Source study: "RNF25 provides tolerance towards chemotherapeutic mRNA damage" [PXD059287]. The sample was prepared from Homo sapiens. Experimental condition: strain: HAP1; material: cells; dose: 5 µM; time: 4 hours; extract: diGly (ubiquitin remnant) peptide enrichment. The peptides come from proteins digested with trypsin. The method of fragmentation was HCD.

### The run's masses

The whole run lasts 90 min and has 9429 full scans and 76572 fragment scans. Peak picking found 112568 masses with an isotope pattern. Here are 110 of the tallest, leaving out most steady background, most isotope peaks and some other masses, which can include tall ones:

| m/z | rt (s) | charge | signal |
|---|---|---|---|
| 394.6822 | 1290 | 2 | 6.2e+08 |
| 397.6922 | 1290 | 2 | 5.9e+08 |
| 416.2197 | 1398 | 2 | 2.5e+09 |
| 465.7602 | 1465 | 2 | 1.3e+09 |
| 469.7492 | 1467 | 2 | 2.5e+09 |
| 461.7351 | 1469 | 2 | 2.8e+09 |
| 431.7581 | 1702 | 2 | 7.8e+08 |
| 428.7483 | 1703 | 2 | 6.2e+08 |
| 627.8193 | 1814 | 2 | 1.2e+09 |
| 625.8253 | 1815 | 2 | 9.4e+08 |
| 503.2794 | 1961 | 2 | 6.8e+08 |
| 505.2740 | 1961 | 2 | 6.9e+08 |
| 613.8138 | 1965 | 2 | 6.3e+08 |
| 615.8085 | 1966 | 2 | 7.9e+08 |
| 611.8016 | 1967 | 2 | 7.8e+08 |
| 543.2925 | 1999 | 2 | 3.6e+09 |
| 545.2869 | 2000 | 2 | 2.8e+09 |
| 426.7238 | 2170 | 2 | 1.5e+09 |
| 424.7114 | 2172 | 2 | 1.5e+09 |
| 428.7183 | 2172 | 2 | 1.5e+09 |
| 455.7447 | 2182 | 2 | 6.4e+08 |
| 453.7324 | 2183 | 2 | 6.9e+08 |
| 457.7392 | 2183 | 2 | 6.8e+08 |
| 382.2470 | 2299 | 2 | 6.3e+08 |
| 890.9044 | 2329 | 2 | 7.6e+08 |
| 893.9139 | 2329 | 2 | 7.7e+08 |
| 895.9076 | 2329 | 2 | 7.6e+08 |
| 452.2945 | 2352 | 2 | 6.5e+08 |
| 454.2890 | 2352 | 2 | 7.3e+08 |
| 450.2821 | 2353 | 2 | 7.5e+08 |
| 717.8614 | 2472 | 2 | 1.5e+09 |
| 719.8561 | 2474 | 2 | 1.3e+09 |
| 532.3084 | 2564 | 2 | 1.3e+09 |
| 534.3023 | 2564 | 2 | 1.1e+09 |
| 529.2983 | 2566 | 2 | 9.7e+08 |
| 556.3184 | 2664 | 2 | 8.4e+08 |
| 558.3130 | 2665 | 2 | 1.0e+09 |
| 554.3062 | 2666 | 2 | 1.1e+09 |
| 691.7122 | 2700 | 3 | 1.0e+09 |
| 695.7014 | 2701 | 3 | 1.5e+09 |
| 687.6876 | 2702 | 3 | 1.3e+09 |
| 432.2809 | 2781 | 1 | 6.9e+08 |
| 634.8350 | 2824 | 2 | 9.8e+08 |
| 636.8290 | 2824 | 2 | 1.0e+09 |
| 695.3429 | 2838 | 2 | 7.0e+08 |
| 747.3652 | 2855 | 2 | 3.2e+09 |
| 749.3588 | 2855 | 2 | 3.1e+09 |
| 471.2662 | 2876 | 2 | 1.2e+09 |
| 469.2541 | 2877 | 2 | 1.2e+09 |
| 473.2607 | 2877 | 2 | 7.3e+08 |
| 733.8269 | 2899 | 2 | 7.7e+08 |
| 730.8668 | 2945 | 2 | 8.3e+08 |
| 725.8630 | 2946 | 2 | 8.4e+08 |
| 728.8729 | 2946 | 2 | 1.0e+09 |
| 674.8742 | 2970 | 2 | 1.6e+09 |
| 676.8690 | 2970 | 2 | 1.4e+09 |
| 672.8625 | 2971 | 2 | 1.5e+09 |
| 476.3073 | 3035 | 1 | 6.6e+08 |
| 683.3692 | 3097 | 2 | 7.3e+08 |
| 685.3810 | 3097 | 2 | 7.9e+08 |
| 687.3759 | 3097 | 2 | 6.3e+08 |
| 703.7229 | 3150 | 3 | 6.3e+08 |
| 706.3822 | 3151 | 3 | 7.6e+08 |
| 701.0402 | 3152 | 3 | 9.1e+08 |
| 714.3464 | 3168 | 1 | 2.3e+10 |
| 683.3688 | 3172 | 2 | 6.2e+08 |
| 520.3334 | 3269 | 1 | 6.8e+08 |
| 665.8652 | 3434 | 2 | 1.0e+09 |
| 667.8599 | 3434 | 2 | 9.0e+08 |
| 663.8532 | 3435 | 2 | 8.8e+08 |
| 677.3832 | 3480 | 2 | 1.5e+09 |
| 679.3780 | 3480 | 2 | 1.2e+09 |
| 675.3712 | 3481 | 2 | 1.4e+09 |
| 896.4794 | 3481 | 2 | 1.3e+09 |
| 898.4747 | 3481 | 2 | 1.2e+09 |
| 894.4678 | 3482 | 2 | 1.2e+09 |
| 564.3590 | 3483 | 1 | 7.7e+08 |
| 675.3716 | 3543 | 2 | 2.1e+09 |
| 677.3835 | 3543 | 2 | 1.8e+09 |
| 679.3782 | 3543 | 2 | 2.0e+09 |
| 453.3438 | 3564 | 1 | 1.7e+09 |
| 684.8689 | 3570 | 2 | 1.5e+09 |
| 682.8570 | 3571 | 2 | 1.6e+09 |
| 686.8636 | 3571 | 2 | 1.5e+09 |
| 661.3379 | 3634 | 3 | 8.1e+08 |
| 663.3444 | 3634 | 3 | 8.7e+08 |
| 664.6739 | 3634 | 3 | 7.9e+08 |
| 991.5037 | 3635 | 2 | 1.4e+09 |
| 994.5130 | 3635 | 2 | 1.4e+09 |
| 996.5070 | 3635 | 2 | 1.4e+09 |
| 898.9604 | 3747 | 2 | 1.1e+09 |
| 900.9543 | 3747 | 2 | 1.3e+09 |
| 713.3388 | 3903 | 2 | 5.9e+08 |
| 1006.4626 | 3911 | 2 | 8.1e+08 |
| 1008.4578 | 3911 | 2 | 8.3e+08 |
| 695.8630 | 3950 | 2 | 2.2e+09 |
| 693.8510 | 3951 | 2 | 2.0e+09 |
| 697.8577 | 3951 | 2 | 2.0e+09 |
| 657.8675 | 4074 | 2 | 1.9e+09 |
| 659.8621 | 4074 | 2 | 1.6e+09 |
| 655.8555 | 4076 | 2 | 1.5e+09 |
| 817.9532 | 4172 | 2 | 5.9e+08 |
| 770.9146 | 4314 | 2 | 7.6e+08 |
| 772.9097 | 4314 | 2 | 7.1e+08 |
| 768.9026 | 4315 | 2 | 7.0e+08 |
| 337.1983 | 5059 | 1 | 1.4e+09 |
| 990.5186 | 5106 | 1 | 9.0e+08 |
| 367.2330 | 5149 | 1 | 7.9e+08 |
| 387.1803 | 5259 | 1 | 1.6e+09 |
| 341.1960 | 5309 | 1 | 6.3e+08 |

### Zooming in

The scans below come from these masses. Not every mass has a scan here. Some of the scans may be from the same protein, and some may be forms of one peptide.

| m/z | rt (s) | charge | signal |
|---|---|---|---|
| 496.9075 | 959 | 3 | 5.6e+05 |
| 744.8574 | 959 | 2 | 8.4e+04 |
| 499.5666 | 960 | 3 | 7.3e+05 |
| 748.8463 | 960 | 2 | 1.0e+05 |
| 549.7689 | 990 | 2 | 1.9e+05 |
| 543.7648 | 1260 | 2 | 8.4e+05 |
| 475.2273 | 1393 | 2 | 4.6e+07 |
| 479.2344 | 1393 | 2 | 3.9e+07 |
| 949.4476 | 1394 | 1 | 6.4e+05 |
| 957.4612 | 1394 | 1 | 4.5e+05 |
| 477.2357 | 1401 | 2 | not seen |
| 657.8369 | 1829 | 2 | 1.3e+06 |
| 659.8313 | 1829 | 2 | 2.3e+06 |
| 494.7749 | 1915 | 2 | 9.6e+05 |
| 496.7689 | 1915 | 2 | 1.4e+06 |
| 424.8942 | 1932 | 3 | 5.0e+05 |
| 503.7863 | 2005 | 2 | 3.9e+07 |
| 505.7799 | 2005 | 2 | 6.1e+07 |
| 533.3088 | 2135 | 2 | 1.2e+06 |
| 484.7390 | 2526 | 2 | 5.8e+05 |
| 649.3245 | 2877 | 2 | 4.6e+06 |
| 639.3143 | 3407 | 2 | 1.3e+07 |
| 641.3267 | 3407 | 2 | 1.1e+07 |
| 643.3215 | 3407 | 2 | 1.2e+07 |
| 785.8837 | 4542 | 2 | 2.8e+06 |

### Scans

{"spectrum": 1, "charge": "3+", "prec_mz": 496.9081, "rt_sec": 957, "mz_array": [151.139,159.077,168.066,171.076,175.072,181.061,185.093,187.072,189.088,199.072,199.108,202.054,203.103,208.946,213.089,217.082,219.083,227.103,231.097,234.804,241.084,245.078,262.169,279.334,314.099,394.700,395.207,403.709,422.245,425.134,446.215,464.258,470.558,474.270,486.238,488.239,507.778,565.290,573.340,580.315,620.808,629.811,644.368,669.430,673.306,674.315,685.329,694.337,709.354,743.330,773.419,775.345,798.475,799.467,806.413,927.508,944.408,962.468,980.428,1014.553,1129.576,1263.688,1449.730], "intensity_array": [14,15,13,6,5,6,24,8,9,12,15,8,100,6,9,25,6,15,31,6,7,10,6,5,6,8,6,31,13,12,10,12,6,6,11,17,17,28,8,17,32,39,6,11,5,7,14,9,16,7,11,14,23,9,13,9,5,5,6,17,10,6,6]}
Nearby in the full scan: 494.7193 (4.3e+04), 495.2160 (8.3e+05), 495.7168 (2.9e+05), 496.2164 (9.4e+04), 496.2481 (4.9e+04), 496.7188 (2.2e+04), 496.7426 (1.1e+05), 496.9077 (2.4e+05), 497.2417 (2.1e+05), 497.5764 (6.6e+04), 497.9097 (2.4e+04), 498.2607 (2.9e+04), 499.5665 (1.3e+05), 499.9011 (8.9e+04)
Identified fragments: 151.14: y1 | 669.43: y5 | 798.48: y6 | 927.51: y7 | 464.26: y7^2 | 1014.55: y8 | 507.78: y8^2 | 1129.58: y9 | 565.29: y9^2 | 629.81: y10^2 | 694.34: y11^2 | 231.10: b2 | 262.17: y2-17 | 620.81: y10-18^2 | 685.33: y11-18^2 | 213.09: b2-18 | 203.10: a2 | 189.09: internal-SE-28 | 199.07: internal-SE-18 | 217.08: internal-SE | 245.08: internal-ED
Peptide call: TEEDSEEVR(+6.02)EQK(+4.03)
How sure: 99%

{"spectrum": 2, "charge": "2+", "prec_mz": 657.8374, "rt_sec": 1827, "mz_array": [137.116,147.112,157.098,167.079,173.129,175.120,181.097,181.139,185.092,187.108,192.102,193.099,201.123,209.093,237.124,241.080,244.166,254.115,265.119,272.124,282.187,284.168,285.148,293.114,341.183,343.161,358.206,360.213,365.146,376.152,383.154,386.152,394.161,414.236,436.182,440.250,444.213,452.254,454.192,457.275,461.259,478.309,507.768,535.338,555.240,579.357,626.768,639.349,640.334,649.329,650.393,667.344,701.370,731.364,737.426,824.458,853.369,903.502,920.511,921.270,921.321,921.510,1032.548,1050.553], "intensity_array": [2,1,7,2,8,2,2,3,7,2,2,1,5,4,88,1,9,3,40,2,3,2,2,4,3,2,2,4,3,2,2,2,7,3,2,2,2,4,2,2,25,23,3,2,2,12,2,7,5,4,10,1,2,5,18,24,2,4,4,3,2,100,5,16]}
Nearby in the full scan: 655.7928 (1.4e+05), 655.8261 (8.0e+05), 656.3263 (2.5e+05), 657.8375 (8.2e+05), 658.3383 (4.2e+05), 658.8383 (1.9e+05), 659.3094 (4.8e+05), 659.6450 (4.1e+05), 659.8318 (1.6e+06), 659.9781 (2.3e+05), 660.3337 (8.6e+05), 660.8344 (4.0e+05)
Identified fragments: 181.14: y1 | 282.19: y2 | 478.31: y4 | 579.36: y5 | 650.39: y6 | 737.43: y7 | 824.46: y8 | 921.51: y9 | 461.26: y9^2 | 1050.55: y10 | 265.12: b2 | 394.16: b3 | 360.21: y7-18^2 | 903.50: y9-18 | 452.25: y9-18^2 | 1032.55: y10-18 | 376.15: b3-18 | 237.12: a2 | 649.33: precursor-17^2 | 157.10: internal-PS-28 | 173.13: internal-VT-28 | 185.09: internal-PS | 201.12: internal-VT | 254.12: internal-PSS-18 | 272.12: internal-PSS | 293.11: internal-YE | 343.16: internal-PSSA | 444.21: internal-PSSAT
Peptide call: TYEPSSATPVTR(+6.02)
How sure: 99%

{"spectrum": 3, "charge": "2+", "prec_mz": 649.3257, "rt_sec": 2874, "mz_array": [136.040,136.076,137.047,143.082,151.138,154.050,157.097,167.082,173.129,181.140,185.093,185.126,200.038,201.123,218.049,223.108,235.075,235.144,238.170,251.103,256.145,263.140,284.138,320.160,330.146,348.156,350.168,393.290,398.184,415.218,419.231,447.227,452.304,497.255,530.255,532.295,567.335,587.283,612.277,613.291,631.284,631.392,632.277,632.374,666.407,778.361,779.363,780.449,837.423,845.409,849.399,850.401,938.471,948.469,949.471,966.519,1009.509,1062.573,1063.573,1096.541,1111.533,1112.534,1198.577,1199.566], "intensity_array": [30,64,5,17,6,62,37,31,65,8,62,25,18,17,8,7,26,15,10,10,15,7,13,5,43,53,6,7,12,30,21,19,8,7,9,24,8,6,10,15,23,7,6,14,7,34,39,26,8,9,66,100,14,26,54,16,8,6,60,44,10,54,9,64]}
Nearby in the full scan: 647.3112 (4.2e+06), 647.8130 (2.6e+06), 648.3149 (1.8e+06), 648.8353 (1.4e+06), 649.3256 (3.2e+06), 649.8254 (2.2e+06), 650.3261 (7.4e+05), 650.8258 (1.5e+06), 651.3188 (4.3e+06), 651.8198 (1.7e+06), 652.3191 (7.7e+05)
Identified fragments: 151.14: y1 | 238.17: y2 | 452.30: y4 | 567.34: y5 | 666.41: y6 | 780.45: y7 | 966.52: y8 | 1063.57: y9 | 532.30: y9^2 | 235.08: b2
Peptide call: SM(+15.99)PWNVDTLSK(+4.03)
How sure: 90%

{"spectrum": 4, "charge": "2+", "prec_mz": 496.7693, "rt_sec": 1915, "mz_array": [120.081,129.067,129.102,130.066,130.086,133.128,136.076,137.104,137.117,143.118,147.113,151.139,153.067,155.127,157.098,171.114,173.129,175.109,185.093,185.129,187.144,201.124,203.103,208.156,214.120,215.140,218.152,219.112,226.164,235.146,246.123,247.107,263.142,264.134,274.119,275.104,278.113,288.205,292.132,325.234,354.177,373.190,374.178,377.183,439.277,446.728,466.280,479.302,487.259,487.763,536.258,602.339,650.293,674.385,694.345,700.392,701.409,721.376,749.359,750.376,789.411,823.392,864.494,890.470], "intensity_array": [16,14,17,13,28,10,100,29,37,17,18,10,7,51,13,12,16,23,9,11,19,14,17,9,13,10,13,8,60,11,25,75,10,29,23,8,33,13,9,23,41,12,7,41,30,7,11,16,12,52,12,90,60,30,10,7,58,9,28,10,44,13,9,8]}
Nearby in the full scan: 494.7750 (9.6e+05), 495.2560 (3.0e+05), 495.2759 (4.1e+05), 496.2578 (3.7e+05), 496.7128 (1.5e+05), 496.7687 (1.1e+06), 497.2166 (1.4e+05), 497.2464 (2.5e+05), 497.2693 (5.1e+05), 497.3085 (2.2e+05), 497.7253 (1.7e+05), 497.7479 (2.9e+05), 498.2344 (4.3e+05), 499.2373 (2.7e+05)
Identified fragments: 155.13: y1 | 226.16: y2 | 325.23: y3 | 439.28: y4 | 602.34: y5 | 701.41: y6 | 292.13: b2 | 137.12: y1-18 | 208.16: y2-18 | 274.12: b2-18 | 275.10: b2-17 | 373.19: b3-18 | 650.29: b5-18 | 749.36: b6-18 | 264.13: a2 | 487.76: precursor-18^2 | 143.12: internal-VA-28 | 171.11: internal-VA | 214.12: internal-NV | 235.15: internal-YV-28 | 263.14: internal-YV | 278.11: internal-YN | 377.18: internal-VYN | 136.08: imm(Y)
Peptide call: QYVYNVAK(+8.01)
How sure: 99%

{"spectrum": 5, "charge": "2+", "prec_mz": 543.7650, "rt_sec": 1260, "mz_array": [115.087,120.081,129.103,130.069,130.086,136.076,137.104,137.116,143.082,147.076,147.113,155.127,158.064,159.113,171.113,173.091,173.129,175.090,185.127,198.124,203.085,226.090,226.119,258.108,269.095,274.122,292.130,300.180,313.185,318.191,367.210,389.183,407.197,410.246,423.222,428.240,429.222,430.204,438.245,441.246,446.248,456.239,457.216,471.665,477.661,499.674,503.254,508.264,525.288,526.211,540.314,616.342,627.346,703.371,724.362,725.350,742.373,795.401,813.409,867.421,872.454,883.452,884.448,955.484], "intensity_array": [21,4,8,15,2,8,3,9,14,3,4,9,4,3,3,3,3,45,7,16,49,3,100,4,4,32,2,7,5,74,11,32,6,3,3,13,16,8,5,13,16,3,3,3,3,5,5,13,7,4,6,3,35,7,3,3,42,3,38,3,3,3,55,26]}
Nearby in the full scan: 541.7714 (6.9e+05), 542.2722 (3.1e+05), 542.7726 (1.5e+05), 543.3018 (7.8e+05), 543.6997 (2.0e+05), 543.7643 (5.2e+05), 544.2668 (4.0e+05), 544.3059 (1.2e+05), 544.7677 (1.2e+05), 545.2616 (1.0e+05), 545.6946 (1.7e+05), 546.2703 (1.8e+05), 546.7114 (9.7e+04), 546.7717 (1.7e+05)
Identified fragments: 185.13: y1 | 313.19: y2 | 441.25: y3 | 540.31: y4 | 627.35: y5 | 742.37: y6 | 813.41: y7 | 884.45: y8 | 955.48: y9 | 203.09: b2 | 274.12: b3 | 724.36: y6-18 | 725.35: y6-17 | 795.40: y7-18 | 867.42: y8-17 | 175.09: a2 | 115.09: internal-AA-28 | 143.08: internal-AA | 258.11: internal-AAD
Peptide call: MAAADSVQQR(+10.01)
How sure: 99%

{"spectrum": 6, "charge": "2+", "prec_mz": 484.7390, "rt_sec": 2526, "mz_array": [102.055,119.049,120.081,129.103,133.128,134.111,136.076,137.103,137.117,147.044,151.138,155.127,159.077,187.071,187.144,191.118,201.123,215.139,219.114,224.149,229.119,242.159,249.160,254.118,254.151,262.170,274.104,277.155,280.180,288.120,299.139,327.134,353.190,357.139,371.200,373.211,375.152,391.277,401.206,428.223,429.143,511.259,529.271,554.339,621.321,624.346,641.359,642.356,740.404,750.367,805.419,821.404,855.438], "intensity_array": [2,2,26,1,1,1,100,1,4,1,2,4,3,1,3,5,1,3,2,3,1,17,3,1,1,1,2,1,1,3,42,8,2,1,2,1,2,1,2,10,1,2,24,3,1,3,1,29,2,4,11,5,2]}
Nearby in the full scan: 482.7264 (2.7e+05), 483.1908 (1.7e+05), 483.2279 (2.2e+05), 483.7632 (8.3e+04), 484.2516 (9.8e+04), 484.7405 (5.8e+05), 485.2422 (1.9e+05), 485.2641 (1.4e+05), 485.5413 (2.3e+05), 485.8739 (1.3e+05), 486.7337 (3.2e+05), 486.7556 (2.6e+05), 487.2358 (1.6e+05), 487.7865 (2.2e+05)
Identified fragments: 151.14: y1 | 280.18: y2 | 621.32: y4 | 750.37: y5 | 821.40: y6 | 219.11: b2 | 133.13: y1-18 | 134.11: y1-17 | 262.17: y2-18 | 191.12: a2 | 102.06: imm(E) | 120.08: imm(F)
Peptide call: FAEC[+125.0477]LEK[+4.0251]
How sure: 90%

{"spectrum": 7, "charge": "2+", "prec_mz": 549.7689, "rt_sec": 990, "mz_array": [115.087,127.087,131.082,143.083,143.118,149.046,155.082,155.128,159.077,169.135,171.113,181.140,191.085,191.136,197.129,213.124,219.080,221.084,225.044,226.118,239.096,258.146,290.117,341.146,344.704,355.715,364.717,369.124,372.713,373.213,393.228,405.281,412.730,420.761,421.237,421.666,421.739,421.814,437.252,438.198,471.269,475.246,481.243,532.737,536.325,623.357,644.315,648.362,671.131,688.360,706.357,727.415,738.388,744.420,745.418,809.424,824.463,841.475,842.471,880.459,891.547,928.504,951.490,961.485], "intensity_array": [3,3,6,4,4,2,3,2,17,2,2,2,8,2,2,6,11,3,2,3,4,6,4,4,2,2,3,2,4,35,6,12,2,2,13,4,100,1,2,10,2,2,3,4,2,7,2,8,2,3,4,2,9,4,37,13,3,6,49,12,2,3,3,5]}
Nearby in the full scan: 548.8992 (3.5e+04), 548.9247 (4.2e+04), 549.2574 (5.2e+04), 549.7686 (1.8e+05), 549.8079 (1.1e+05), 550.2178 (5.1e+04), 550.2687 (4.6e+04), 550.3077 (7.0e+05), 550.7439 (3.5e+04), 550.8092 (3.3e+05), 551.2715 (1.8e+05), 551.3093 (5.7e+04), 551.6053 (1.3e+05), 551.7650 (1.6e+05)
Identified fragments: 181.14: y1 | 437.25: y3 | 536.33: y4 | 623.36: y5 | 738.39: y6 | 809.42: y7 | 880.46: y8 | 951.49: y9 | 219.08: b2 | 290.12: b3 | 155.08: b2-64 | 226.12: b3-64 | 191.09: a2
Peptide call: M(+15.99)AAADSVQQR(+6.02)
How sure: 99%

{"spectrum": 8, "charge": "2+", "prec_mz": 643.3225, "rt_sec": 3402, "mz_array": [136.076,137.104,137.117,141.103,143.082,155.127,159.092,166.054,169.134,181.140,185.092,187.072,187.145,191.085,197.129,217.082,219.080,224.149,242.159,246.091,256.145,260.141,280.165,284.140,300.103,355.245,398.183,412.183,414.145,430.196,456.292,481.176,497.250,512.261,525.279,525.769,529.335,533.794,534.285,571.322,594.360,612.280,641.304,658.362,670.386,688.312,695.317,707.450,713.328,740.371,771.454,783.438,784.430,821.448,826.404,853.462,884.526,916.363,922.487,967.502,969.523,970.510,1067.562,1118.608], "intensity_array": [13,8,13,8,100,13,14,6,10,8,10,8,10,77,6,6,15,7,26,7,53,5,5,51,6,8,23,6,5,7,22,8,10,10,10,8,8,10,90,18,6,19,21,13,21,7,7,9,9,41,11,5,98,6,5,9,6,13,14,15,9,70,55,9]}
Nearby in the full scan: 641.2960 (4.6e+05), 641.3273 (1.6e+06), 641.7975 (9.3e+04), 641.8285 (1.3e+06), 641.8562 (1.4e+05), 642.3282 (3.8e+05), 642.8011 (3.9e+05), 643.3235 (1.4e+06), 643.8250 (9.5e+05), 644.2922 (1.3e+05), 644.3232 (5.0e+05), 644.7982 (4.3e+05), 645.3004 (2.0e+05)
Identified fragments: 155.13: y1 | 242.16: y2 | 355.25: y3 | 456.29: y4 | 571.32: y5 | 670.39: y6 | 784.43: y7 | 970.51: y8 | 1067.56: y9 | 534.29: y9^2 | 219.08: b2 | 137.12: y1-18 | 224.15: y2-18 | 525.28: y9-18^2 | 525.77: y9-17^2 | 191.09: a2 | 217.08: internal-DT | 256.15: internal-PW-28 | 284.14: internal-PW | 398.18: internal-PWN | 430.20: internal-NVDT | 497.25: internal-PWNV | 612.28: internal-PWNVD | 713.33: internal-PWNVDT | 159.09: imm(W)
Peptide call: SMPWNVDTLSK(+8.01)
How sure: 99%

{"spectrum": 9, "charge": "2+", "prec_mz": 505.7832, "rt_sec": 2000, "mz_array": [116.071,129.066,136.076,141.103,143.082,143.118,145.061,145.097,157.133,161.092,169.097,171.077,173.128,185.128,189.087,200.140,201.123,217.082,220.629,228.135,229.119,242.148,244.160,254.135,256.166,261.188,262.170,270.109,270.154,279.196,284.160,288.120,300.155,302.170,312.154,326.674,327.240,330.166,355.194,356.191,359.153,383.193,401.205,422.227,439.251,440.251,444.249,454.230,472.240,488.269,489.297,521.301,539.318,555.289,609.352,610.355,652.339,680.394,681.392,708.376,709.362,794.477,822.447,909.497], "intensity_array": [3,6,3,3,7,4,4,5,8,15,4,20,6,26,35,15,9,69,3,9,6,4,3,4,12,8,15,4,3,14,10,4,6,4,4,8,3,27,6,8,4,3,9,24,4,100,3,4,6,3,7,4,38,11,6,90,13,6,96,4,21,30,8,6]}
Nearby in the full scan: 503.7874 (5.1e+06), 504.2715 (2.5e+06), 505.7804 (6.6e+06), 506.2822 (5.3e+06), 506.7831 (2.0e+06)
Identified fragments: 185.13: y1 | 440.25: y4 | 539.32: y5 | 610.36: y6 | 681.39: y7 | 794.48: y8 | 909.50: y9 | 217.08: b2 | 330.17: b3 | 401.21: b4 | 472.24: b5 | 312.15: b3-18 | 383.19: b4-18 | 454.23: b5-18 | 189.09: a2 | 302.17: a3 | 444.25: a5 | 141.10: internal-PA-28 | 143.08: internal-AA | 169.10: internal-PA | 201.12: internal-DL-28 | 229.12: internal-DL | 242.15: internal-AAV | 256.17: internal-LAA | 300.16: internal-DLA
Peptide call: TDLAAVPASR(+10.01)
How sure: 90%

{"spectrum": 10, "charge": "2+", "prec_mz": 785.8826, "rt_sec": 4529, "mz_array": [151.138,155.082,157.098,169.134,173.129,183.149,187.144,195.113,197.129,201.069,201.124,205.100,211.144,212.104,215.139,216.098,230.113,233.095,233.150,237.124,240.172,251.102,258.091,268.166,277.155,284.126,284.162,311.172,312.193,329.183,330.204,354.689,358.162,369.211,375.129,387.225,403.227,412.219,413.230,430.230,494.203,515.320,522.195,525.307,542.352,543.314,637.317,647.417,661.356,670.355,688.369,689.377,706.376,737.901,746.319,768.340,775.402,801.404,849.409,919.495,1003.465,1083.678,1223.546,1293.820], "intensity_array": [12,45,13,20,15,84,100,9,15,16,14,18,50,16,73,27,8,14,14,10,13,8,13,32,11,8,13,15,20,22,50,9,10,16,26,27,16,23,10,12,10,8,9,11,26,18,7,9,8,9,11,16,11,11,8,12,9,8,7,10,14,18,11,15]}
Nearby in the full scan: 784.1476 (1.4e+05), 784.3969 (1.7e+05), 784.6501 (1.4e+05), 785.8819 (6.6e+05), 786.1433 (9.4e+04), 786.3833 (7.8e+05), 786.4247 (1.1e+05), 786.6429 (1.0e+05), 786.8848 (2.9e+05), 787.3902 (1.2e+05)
Identified fragments: 233.15: y2 | 330.20: y3 | 387.23: y4 | 637.32: y6 | 215.14: b2 | 430.23: b4 | 543.31: b5 | 706.38: b6 | 312.19: y3-18 | 369.21: y4-18 | 197.13: b2-18 | 284.16: b3-18 | 412.22: b4-18 | 525.31: b5-18 | 688.37: b6-18 | 1003.47: b8-18 | 1223.55: b10-18 | 187.14: a2 | 515.32: a5 | 268.17: internal-GPL | 311.17: internal-LSQ-18 | 329.18: internal-LSQ
Peptide call: TLSQLYC[+125.0477]SYGPLT
How sure: 90%

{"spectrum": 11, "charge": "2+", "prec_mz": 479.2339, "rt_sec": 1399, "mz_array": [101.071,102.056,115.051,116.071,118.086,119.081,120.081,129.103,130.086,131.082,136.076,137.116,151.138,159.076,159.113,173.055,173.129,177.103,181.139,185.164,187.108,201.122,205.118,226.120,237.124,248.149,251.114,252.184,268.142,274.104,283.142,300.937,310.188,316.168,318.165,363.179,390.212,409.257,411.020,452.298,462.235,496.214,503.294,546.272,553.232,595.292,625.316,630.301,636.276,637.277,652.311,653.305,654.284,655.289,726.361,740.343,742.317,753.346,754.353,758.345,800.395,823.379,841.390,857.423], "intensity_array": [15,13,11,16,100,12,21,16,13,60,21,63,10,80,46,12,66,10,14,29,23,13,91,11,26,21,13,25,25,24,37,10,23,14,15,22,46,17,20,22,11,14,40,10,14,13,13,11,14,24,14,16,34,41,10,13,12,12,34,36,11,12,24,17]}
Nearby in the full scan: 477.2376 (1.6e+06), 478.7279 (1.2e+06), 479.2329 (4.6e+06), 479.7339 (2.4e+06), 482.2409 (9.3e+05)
Identified fragments: 118.09: y1 | 205.12: y2 | 159.08: b2 | 274.10: b3 | 654.28: b6 | 753.35: b7 | 187.11: y2-18 | 636.28: b6-18 | 131.08: a2 | 496.21: internal-DEK(+8.01)D | 102.06: imm(E)
Peptide call: TGDEK(+8.01)DVSV
How sure: 99%

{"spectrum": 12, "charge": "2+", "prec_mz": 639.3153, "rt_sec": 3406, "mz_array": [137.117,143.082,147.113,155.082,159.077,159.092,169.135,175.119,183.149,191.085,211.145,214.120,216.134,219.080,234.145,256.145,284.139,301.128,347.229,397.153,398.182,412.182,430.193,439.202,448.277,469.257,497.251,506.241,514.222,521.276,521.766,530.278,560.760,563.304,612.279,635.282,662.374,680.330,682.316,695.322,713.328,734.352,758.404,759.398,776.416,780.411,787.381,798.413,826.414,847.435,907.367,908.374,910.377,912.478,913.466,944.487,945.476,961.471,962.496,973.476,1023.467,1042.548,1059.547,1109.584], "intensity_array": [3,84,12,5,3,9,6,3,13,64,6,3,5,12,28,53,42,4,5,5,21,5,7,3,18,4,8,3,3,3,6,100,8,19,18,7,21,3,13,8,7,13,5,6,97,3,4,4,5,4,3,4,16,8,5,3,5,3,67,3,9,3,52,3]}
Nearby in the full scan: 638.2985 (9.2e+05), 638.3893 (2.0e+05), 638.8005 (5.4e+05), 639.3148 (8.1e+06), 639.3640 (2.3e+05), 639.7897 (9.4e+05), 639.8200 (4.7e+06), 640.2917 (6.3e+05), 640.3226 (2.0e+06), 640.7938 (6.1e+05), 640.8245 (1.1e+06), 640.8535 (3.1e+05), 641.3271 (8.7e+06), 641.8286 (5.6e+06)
Compared with scan 8, the neutral mass is about 8.01 Da lighter. Shared peaks include scan 8's b2. Moved by the same mass: scan 8's y1 to 147.11, y2 to 234.15, y3 to 347.23, y4 to 448.28, y5 to 563.30.
Identified fragments: 147.11: y1 | 234.15: y2 | 347.23: y3 | 448.28: y4 | 563.30: y5 | 662.37: y6 | 776.42: y7 | 962.50: y8 | 1059.55: y9 | 530.28: y9^2 | 219.08: b2 | 216.13: y2-18 | 758.40: y7-18 | 944.49: y8-18 | 945.48: y8-17 | 521.28: y9-18^2 | 521.77: y9-17^2 | 191.09: a2 | 214.12: internal-NV | 256.15: internal-PW-28 | 284.14: internal-PW | 301.13: internal-WN | 398.18: internal-PWN | 430.19: internal-NVDT | 497.25: internal-PWNV | 612.28: internal-PWNVD | 713.33: internal-PWNVDT | 159.09: imm(W)
Peptide call: SMPWNVDTLSK
How sure: 99%

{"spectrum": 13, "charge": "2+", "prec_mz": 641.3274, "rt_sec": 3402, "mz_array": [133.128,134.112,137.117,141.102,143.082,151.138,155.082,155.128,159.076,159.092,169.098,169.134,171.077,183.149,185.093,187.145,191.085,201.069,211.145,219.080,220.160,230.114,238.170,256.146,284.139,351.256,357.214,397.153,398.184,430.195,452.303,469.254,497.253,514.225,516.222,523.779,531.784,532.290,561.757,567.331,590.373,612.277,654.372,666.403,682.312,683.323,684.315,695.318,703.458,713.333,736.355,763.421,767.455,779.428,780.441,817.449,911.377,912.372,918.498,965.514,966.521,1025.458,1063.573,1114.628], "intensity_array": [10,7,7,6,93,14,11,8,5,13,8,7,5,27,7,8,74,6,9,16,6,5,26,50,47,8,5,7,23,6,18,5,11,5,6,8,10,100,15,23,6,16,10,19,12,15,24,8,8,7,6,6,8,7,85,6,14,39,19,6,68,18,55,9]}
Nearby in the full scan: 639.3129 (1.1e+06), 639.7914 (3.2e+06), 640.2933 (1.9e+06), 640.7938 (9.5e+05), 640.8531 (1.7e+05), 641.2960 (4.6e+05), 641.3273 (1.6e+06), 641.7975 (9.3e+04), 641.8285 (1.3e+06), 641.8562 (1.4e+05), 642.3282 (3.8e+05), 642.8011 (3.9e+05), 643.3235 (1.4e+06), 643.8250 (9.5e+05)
Against scan 12, the neutral mass is about 4.02 Da heavier. Recurring here: that scan's b2. Shifted by that mass: scan 12's y1 to 151.14, y2 to 238.17, y3 to 351.26, y4 to 452.30, y5 to 567.33.
Identified fragments: 151.14: y1 | 238.17: y2 | 351.26: y3 | 452.30: y4 | 567.33: y5 | 666.40: y6 | 780.44: y7 | 966.52: y8 | 1063.57: y9 | 532.29: y9^2 | 219.08: b2 | 133.13: y1-18 | 134.11: y1-17 | 220.16: y2-18 | 763.42: y7-17 | 523.78: y9-17^2 | 201.07: b2-18 | 191.09: a2 | 256.15: internal-PW-28 | 284.14: internal-PW | 398.18: internal-PWN | 430.20: internal-NVDT | 497.25: internal-PWNV | 612.28: internal-PWNVD | 159.09: imm(W)
Peptide call: SMPWNVDTLSK(+4.03)
How sure: 99%

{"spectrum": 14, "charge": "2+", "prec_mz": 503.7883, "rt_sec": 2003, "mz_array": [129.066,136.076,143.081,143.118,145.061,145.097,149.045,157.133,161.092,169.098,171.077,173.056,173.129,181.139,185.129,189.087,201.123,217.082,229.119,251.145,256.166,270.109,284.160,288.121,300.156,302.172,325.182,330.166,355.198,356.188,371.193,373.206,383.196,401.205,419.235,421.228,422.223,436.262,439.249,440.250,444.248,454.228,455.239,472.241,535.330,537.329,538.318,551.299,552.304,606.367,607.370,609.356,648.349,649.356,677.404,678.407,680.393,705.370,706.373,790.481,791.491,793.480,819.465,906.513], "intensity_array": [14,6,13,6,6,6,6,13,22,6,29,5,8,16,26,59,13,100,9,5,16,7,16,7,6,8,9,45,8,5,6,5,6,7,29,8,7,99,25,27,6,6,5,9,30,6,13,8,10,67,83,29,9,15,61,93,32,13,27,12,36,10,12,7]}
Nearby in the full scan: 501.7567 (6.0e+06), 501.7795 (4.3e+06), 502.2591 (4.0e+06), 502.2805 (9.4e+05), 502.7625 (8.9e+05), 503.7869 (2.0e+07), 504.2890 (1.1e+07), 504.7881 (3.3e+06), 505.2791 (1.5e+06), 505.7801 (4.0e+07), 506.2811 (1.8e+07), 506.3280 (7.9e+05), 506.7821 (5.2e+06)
Relative to scan 9, this peptide measures about 3.99 Da lighter. Recurring here: scan 9's b2, b3, b4 and b5. Moved by the same mass: scan 9's y1 to 181.14, y4 to 436.26, y5 to 535.33, y6 to 606.37, y7 to 677.40.
Identified fragments: 181.14: y1 | 436.26: y4 | 535.33: y5 | 606.37: y6 | 677.40: y7 | 790.48: y8 | 217.08: b2 | 330.17: b3 | 401.21: b4 | 472.24: b5 | 251.15: y2-17 | 419.24: y4-17 | 383.20: b4-18 | 454.23: b5-18 | 189.09: a2 | 302.17: a3 | 373.21: a4 | 444.25: a5 | 143.08: internal-AA | 157.13: internal-LA-28 | 169.10: internal-PA | 185.13: internal-LA | 201.12: internal-DL-28 | 229.12: internal-DL | 256.17: internal-LAA | 300.16: internal-DLA | 355.20: internal-VPAS | 371.19: internal-DLAA
Peptide call: TDLAAVPASR(+6.02)
How sure: 99%

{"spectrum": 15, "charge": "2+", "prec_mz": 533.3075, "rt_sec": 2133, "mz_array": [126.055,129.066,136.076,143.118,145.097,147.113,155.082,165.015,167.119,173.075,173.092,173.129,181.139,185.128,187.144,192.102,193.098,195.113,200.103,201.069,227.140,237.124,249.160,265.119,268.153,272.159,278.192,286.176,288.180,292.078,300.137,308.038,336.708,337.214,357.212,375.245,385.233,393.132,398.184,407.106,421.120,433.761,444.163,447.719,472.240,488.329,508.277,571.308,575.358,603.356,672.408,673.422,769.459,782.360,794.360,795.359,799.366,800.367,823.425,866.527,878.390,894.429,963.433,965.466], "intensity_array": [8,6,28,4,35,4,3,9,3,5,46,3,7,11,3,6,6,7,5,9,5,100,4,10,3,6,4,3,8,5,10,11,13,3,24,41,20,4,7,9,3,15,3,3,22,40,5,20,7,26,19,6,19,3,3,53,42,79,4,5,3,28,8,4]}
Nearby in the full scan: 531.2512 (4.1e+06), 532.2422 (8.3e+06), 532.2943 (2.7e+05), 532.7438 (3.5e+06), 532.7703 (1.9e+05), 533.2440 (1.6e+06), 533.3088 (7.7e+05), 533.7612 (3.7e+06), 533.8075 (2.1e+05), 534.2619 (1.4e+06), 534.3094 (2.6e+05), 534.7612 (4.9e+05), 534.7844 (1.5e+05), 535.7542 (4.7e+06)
Identified fragments: 185.13: y1 | 575.36: y5 | 288.18: y5^2 | 672.41: y6 | 336.71: y6^2 | 769.46: y7 | 385.23: y7^2 | 433.76: y8^2 | 129.07: b2 | 200.10: b3 | 167.12: y1-18
Peptide call: GAAPPPPPVPR(+10.01)
How sure: 80%

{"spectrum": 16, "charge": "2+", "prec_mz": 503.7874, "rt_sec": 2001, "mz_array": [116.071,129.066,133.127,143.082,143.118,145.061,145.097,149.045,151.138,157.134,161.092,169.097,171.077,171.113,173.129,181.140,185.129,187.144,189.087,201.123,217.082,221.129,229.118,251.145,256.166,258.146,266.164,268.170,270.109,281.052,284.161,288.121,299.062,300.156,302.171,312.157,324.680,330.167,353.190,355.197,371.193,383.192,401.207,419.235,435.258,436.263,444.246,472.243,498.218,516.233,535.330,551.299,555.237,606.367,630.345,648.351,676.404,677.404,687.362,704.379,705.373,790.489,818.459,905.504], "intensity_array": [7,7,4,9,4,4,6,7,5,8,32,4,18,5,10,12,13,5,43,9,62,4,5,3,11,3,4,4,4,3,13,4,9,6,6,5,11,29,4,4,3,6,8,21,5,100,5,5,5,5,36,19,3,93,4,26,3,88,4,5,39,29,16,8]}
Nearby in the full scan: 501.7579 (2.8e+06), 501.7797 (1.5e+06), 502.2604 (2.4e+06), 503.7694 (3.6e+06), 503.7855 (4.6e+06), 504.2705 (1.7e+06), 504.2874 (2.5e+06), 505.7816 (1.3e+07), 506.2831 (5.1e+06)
Same precursor as scan 14 and at about the same time. Shared peaks include that scan's b4, b5, y1, y4, y5, y6, y7 and y8.
Identified fragments: 181.14: y1 | 268.17: y2 | 436.26: y4 | 535.33: y5 | 606.37: y6 | 677.40: y7 | 790.49: y8 | 217.08: b2 | 330.17: b3 | 401.21: b4 | 472.24: b5 | 251.15: y2-17 | 419.24: y4-17 | 312.16: b3-18 | 383.19: b4-18 | 189.09: a2 | 302.17: a3 | 444.25: a5 | 143.08: internal-AA | 143.12: internal-AV-28 | 157.13: internal-LA-28 | 169.10: internal-PA | 171.11: internal-AV | 185.13: internal-LA | 201.12: internal-DL-28 | 229.12: internal-DL | 256.17: internal-LAA | 300.16: internal-DLA | 355.20: internal-VPAS | 371.19: internal-DLAA
Peptide call: TDLAAVPASR(+6.02)
How sure: 99%

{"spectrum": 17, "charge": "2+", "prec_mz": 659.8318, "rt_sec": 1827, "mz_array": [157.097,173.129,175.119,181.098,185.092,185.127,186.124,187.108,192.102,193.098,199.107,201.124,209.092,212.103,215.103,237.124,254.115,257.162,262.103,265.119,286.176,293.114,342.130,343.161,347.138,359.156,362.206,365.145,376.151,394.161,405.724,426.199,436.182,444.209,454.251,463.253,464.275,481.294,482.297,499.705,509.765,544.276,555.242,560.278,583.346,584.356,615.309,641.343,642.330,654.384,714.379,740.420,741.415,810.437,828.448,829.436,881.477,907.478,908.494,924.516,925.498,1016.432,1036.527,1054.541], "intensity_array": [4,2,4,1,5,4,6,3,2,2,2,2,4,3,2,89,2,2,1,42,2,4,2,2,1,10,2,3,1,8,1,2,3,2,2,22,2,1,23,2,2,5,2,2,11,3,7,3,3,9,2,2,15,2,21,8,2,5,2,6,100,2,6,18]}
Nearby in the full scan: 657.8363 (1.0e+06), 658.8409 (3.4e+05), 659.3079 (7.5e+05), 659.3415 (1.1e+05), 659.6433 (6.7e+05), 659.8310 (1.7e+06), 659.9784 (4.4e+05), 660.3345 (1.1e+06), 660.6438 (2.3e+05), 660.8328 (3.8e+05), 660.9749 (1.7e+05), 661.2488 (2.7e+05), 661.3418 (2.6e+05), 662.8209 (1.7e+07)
Relative to scan 2, the neutral mass is about 3.99 Da heavier. The peaks in common include scan 2's b2 and b3. Shifted by that mass: scan 2's y1 to 185.13, y2 to 286.18, y4 to 482.30, y5 to 583.35, y6 to 654.38.
Identified fragments: 185.13: y1 | 286.18: y2 | 482.30: y4 | 583.35: y5 | 654.38: y6 | 741.42: y7 | 828.45: y8 | 925.50: y9 | 463.25: y9^2 | 1054.54: y10 | 265.12: b2 | 394.16: b3 | 362.21: y7-18^2 | 810.44: y8-18 | 405.72: y8-18^2 | 454.25: y9-18^2 | 1036.53: y10-18 | 376.15: b3-18 | 237.12: a2 | 157.10: internal-PS-28 | 173.13: internal-VT-28 | 181.10: internal-TP-18 | 185.09: internal-PS | 199.11: internal-TP | 201.12: internal-VT | 293.11: internal-YE | 343.16: internal-PSSA | 444.21: internal-PSSAT
Peptide call: TYEPSSATPVTR(+10.01)
How sure: 99%

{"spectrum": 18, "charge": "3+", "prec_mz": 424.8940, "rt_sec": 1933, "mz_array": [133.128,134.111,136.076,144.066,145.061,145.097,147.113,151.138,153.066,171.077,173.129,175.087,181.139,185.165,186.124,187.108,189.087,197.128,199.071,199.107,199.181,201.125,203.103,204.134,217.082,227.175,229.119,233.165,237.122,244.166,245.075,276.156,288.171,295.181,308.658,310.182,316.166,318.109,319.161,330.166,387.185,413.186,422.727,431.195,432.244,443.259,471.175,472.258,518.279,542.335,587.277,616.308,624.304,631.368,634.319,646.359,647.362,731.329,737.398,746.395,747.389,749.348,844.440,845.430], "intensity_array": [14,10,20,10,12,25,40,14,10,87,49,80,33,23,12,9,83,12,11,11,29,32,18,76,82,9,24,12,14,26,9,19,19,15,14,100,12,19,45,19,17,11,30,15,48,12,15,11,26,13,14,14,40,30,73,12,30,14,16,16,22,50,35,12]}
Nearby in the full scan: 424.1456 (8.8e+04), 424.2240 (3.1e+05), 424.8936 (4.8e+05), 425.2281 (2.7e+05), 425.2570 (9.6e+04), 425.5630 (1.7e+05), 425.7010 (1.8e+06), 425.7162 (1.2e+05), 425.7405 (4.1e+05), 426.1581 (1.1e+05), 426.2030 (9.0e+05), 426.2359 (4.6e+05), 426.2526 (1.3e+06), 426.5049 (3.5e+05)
Identified fragments: 147.11: y1 | 747.39: y6 | 844.44: y7 | 422.73: y7^2 | 472.26: y8^2 | 217.08: b2 | 330.17: b3 | 199.07: b2-18 | 189.09: a2
Peptide call: TDLVPEEDVKK
How sure: 70%

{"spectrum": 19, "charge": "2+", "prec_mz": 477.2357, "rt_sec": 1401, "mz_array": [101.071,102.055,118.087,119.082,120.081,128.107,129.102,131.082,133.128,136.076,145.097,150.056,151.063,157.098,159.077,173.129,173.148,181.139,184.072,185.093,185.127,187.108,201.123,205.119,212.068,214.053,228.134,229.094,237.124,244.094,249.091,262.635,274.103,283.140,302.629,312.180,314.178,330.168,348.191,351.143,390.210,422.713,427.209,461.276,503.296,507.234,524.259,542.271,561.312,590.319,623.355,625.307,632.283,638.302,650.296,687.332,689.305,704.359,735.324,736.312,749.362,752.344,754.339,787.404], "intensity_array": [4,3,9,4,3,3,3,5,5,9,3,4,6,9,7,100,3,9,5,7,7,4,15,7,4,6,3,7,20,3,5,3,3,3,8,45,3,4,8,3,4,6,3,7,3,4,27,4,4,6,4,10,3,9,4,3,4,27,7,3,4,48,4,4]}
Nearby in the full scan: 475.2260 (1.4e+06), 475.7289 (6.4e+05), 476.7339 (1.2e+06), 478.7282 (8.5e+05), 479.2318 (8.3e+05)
Against scan 11, this peptide measures about 4.00 Da lighter. Recurring here: scan 11's b2, b3, y1 and y2. Shifted by that mass: that scan's b6 to 650.30, b7 to 749.36.
Identified fragments: 118.09: y1 | 205.12: y2 | 159.08: b2 | 274.10: b3 | 650.30: b6 | 749.36: b7 | 187.11: y2-18 | 632.28: b6-18 | 131.08: a2 | 102.06: imm(E)
Peptide call: TGDEK(+4.03)DVSV
How sure: 50%

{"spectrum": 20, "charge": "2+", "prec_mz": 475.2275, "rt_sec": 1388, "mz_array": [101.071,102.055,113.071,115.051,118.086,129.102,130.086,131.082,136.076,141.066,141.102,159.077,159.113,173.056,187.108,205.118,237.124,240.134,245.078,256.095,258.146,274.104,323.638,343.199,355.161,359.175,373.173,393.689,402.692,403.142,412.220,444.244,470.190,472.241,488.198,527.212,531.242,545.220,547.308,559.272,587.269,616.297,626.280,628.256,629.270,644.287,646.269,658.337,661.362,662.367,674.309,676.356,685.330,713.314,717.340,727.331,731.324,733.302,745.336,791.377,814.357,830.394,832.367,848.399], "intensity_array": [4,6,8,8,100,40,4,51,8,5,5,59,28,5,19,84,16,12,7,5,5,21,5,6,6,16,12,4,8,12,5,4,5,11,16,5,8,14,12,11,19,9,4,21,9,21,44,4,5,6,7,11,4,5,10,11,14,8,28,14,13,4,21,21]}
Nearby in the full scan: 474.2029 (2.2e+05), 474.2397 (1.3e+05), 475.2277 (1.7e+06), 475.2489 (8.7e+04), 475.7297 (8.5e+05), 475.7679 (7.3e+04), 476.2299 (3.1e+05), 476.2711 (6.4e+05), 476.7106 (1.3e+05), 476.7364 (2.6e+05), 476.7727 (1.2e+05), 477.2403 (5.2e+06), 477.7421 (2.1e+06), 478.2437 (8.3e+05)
Relative to scan 11, the neutral mass is about 8.01 Da lighter. Shared peaks include that scan's b2, b3, y1 and y2. Shifted by that mass: that scan's b6 to 646.27, b7 to 745.34.
Identified fragments: 118.09: y1 | 205.12: y2 | 547.31: y5 | 676.36: y6 | 791.38: y7 | 848.40: y8 | 159.08: b2 | 274.10: b3 | 403.14: b4 | 531.24: b5 | 646.27: b6 | 323.64: b6^2 | 745.34: b7 | 373.17: b7^2 | 832.37: b8 | 187.11: y2-18 | 658.34: y6-18 | 830.39: y8-18 | 141.07: b2-18 | 256.10: b3-18 | 628.26: b6-18 | 727.33: b7-18 | 814.36: b8-18 | 131.08: a2 | 717.34: a7 | 173.06: internal-GD | 240.13: internal-EK-18 | 245.08: internal-DE | 258.15: internal-EK | 343.20: internal-KDV | 472.24: internal-EKDV | 488.20: internal-DEKD | 102.06: imm(E)
Peptide call: TGDEKDVSV
How sure: 99%

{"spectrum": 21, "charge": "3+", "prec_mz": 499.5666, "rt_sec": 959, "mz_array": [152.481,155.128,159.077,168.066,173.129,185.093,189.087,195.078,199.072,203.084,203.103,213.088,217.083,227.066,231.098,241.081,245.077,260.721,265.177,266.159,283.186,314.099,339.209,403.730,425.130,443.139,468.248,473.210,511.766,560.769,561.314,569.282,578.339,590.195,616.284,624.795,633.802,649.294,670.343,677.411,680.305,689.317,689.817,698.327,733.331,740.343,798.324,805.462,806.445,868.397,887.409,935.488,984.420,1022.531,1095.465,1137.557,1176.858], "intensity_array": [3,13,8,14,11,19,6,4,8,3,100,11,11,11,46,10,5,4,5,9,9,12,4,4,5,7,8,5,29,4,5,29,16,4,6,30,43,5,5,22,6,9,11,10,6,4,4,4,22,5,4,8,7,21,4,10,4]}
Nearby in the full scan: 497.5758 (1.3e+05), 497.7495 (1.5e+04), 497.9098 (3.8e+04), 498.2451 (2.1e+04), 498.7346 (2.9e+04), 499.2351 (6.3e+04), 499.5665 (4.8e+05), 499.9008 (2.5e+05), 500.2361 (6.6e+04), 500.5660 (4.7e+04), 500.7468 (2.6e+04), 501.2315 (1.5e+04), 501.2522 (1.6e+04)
Compared with scan 1, this peptide measures about 7.98 Da heavier. Recurring here: scan 1's b2. Moved by the same mass, divided by the ion's charge: that scan's y5 to 677.41, y6 to 806.45, y7 to 935.49, y7^2 to 468.25, y8 to 1022.53.
Identified fragments: 155.13: y1 | 283.19: y2 | 578.34: y4 | 677.41: y5 | 339.21: y5^2 | 806.45: y6 | 403.73: y6^2 | 935.49: y7 | 468.25: y7^2 | 1022.53: y8 | 511.77: y8^2 | 1137.56: y9 | 569.28: y9^2 | 633.80: y10^2 | 698.33: y11^2 | 231.10: b2 | 265.18: y2-18 | 266.16: y2-17 | 561.31: y4-17 | 560.77: y9-17^2 | 624.80: y10-18^2 | 689.32: y11-18^2 | 689.82: y11-17^2 | 213.09: b2-18 | 203.10: a2 | 189.09: internal-SE-28 | 199.07: internal-SE-18 | 217.08: internal-SE | 227.07: internal-ED-18 | 245.08: internal-ED
Peptide call: TEEDSEEVR(+10.01)EQK(+8.01)
How sure: 99%

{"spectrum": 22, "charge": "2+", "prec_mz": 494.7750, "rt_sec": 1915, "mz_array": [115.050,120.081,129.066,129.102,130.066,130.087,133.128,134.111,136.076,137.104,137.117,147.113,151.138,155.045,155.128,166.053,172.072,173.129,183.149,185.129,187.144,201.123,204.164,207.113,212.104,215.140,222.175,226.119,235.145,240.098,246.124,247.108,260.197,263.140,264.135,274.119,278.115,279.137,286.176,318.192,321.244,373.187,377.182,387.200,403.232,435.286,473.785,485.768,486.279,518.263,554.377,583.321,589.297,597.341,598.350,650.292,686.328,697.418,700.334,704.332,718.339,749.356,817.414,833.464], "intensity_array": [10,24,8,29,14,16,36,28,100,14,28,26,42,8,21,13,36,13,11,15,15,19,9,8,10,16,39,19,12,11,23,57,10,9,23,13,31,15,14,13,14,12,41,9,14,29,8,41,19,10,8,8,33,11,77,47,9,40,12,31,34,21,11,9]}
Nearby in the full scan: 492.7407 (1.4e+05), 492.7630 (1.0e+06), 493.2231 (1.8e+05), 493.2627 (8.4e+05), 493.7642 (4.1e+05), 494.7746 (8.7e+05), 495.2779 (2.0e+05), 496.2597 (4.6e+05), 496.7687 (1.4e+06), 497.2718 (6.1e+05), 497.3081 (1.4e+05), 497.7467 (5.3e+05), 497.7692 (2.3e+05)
Compared with scan 4, this peptide measures about 3.99 Da lighter. Shifted by that mass: that scan's y1 to 151.14, y2 to 222.18, y3 to 321.24, y4 to 435.29, y5 to 598.35.
Identified fragments: 151.14: y1 | 222.18: y2 | 321.24: y3 | 435.29: y4 | 598.35: y5 | 697.42: y6 | 133.13: y1-18 | 134.11: y1-17 | 204.16: y2-18 | 274.12: b2-18 | 373.19: b3-18 | 650.29: b5-18 | 749.36: b6-18 | 264.14: a2 | 485.77: precursor-18^2 | 377.18: internal-VYN | 136.08: imm(Y)
Peptide call: QYVYNVAK(+4.03)
How sure: 99%

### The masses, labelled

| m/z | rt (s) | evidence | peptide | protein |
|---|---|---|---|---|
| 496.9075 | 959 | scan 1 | TEEDSEEVR(+6.02)EQK(+4.03) | CDC37 |
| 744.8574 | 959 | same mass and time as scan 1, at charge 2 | TEEDSEEVR(+6.02)EQK(+4.03) | CDC37 |
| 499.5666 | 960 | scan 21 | TEEDSEEVR(+10.01)EQK(+8.01) | CDC37 |
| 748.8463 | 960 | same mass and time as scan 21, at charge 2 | TEEDSEEVR(+10.01)EQK(+8.01) | CDC37 |
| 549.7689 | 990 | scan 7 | M(+15.99)AAADSVQQR(+6.02) | SRRM1 |
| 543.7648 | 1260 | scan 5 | MAAADSVQQR(+10.01) | SRRM1 |
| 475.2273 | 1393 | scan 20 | TGDEKDVSV | CDC37 |
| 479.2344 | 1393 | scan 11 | TGDEK(+8.01)DVSV | CDC37 |
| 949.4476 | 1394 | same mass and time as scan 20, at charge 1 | TGDEKDVSV | CDC37 |
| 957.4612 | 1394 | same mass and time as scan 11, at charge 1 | TGDEK(+8.01)DVSV | CDC37 |
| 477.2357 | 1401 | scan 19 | TGDEK(+4.03)DVSV (uncertain) | CDC37, if the peptide is right |
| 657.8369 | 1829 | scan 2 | TYEPSSATPVTR(+6.02) | TTC3 |
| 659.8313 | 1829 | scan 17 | TYEPSSATPVTR(+10.01) | TTC3 |
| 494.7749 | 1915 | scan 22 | QYVYNVAK(+4.03) | IVD |
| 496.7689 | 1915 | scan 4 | QYVYNVAK(+8.01) | IVD |
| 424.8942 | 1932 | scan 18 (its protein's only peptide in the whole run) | TDLVPEEDVKK (uncertain) | ZNG1E (or a close relative), if the peptide is right (rests on one peptide) |
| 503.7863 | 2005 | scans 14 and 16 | TDLAAVPASR(+6.02) | IVD |
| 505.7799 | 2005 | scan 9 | TDLAAVPASR(+10.01) | IVD |
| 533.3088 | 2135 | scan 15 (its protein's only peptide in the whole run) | GAAPPPPPVPR(+10.01) (uncertain) | KHDRBS1, if the peptide is right (rests on one peptide) |
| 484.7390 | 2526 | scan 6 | FAEC[+125.0477]LEK[+4.0251] | SRRM1 |
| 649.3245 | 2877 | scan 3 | SM(+15.99)PWNVDTLSK(+4.03) | CDC37 |
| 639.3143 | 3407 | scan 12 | SMPWNVDTLSK | CDC37 |
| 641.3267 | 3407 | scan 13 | SMPWNVDTLSK(+4.03) | CDC37 |
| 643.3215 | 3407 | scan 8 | SMPWNVDTLSK(+8.01) | CDC37 |
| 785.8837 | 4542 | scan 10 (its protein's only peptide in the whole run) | TLSQLYC[+125.0477]SYGPLT | MUS81 (rests on one peptide) |

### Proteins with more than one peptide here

- Scans 1, 3, 8, 11, 12, 13, 20 and 21: 3 peptides of Hsp90 co-chaperone Cdc37 (CDC37, Q16543). These scans cover residues 111-121, 136-147 and 370-378 of its 378 residues. Scan 19 may belong here too.
- Scans 4, 9, 14, 16 and 22: 2 peptides of Isovaleryl-CoA dehydrogenase, mitochondrial (IVD, P26440). These scans cover residues 214-223 and 341-348 of its 426 residues.
- Scans 5, 6 and 7: 2 peptides of Serine/arginine repetitive matrix protein 1 (SRRM1, Q8IYB3). These scans cover residues 30-36 and 473-482 of its 904 residues.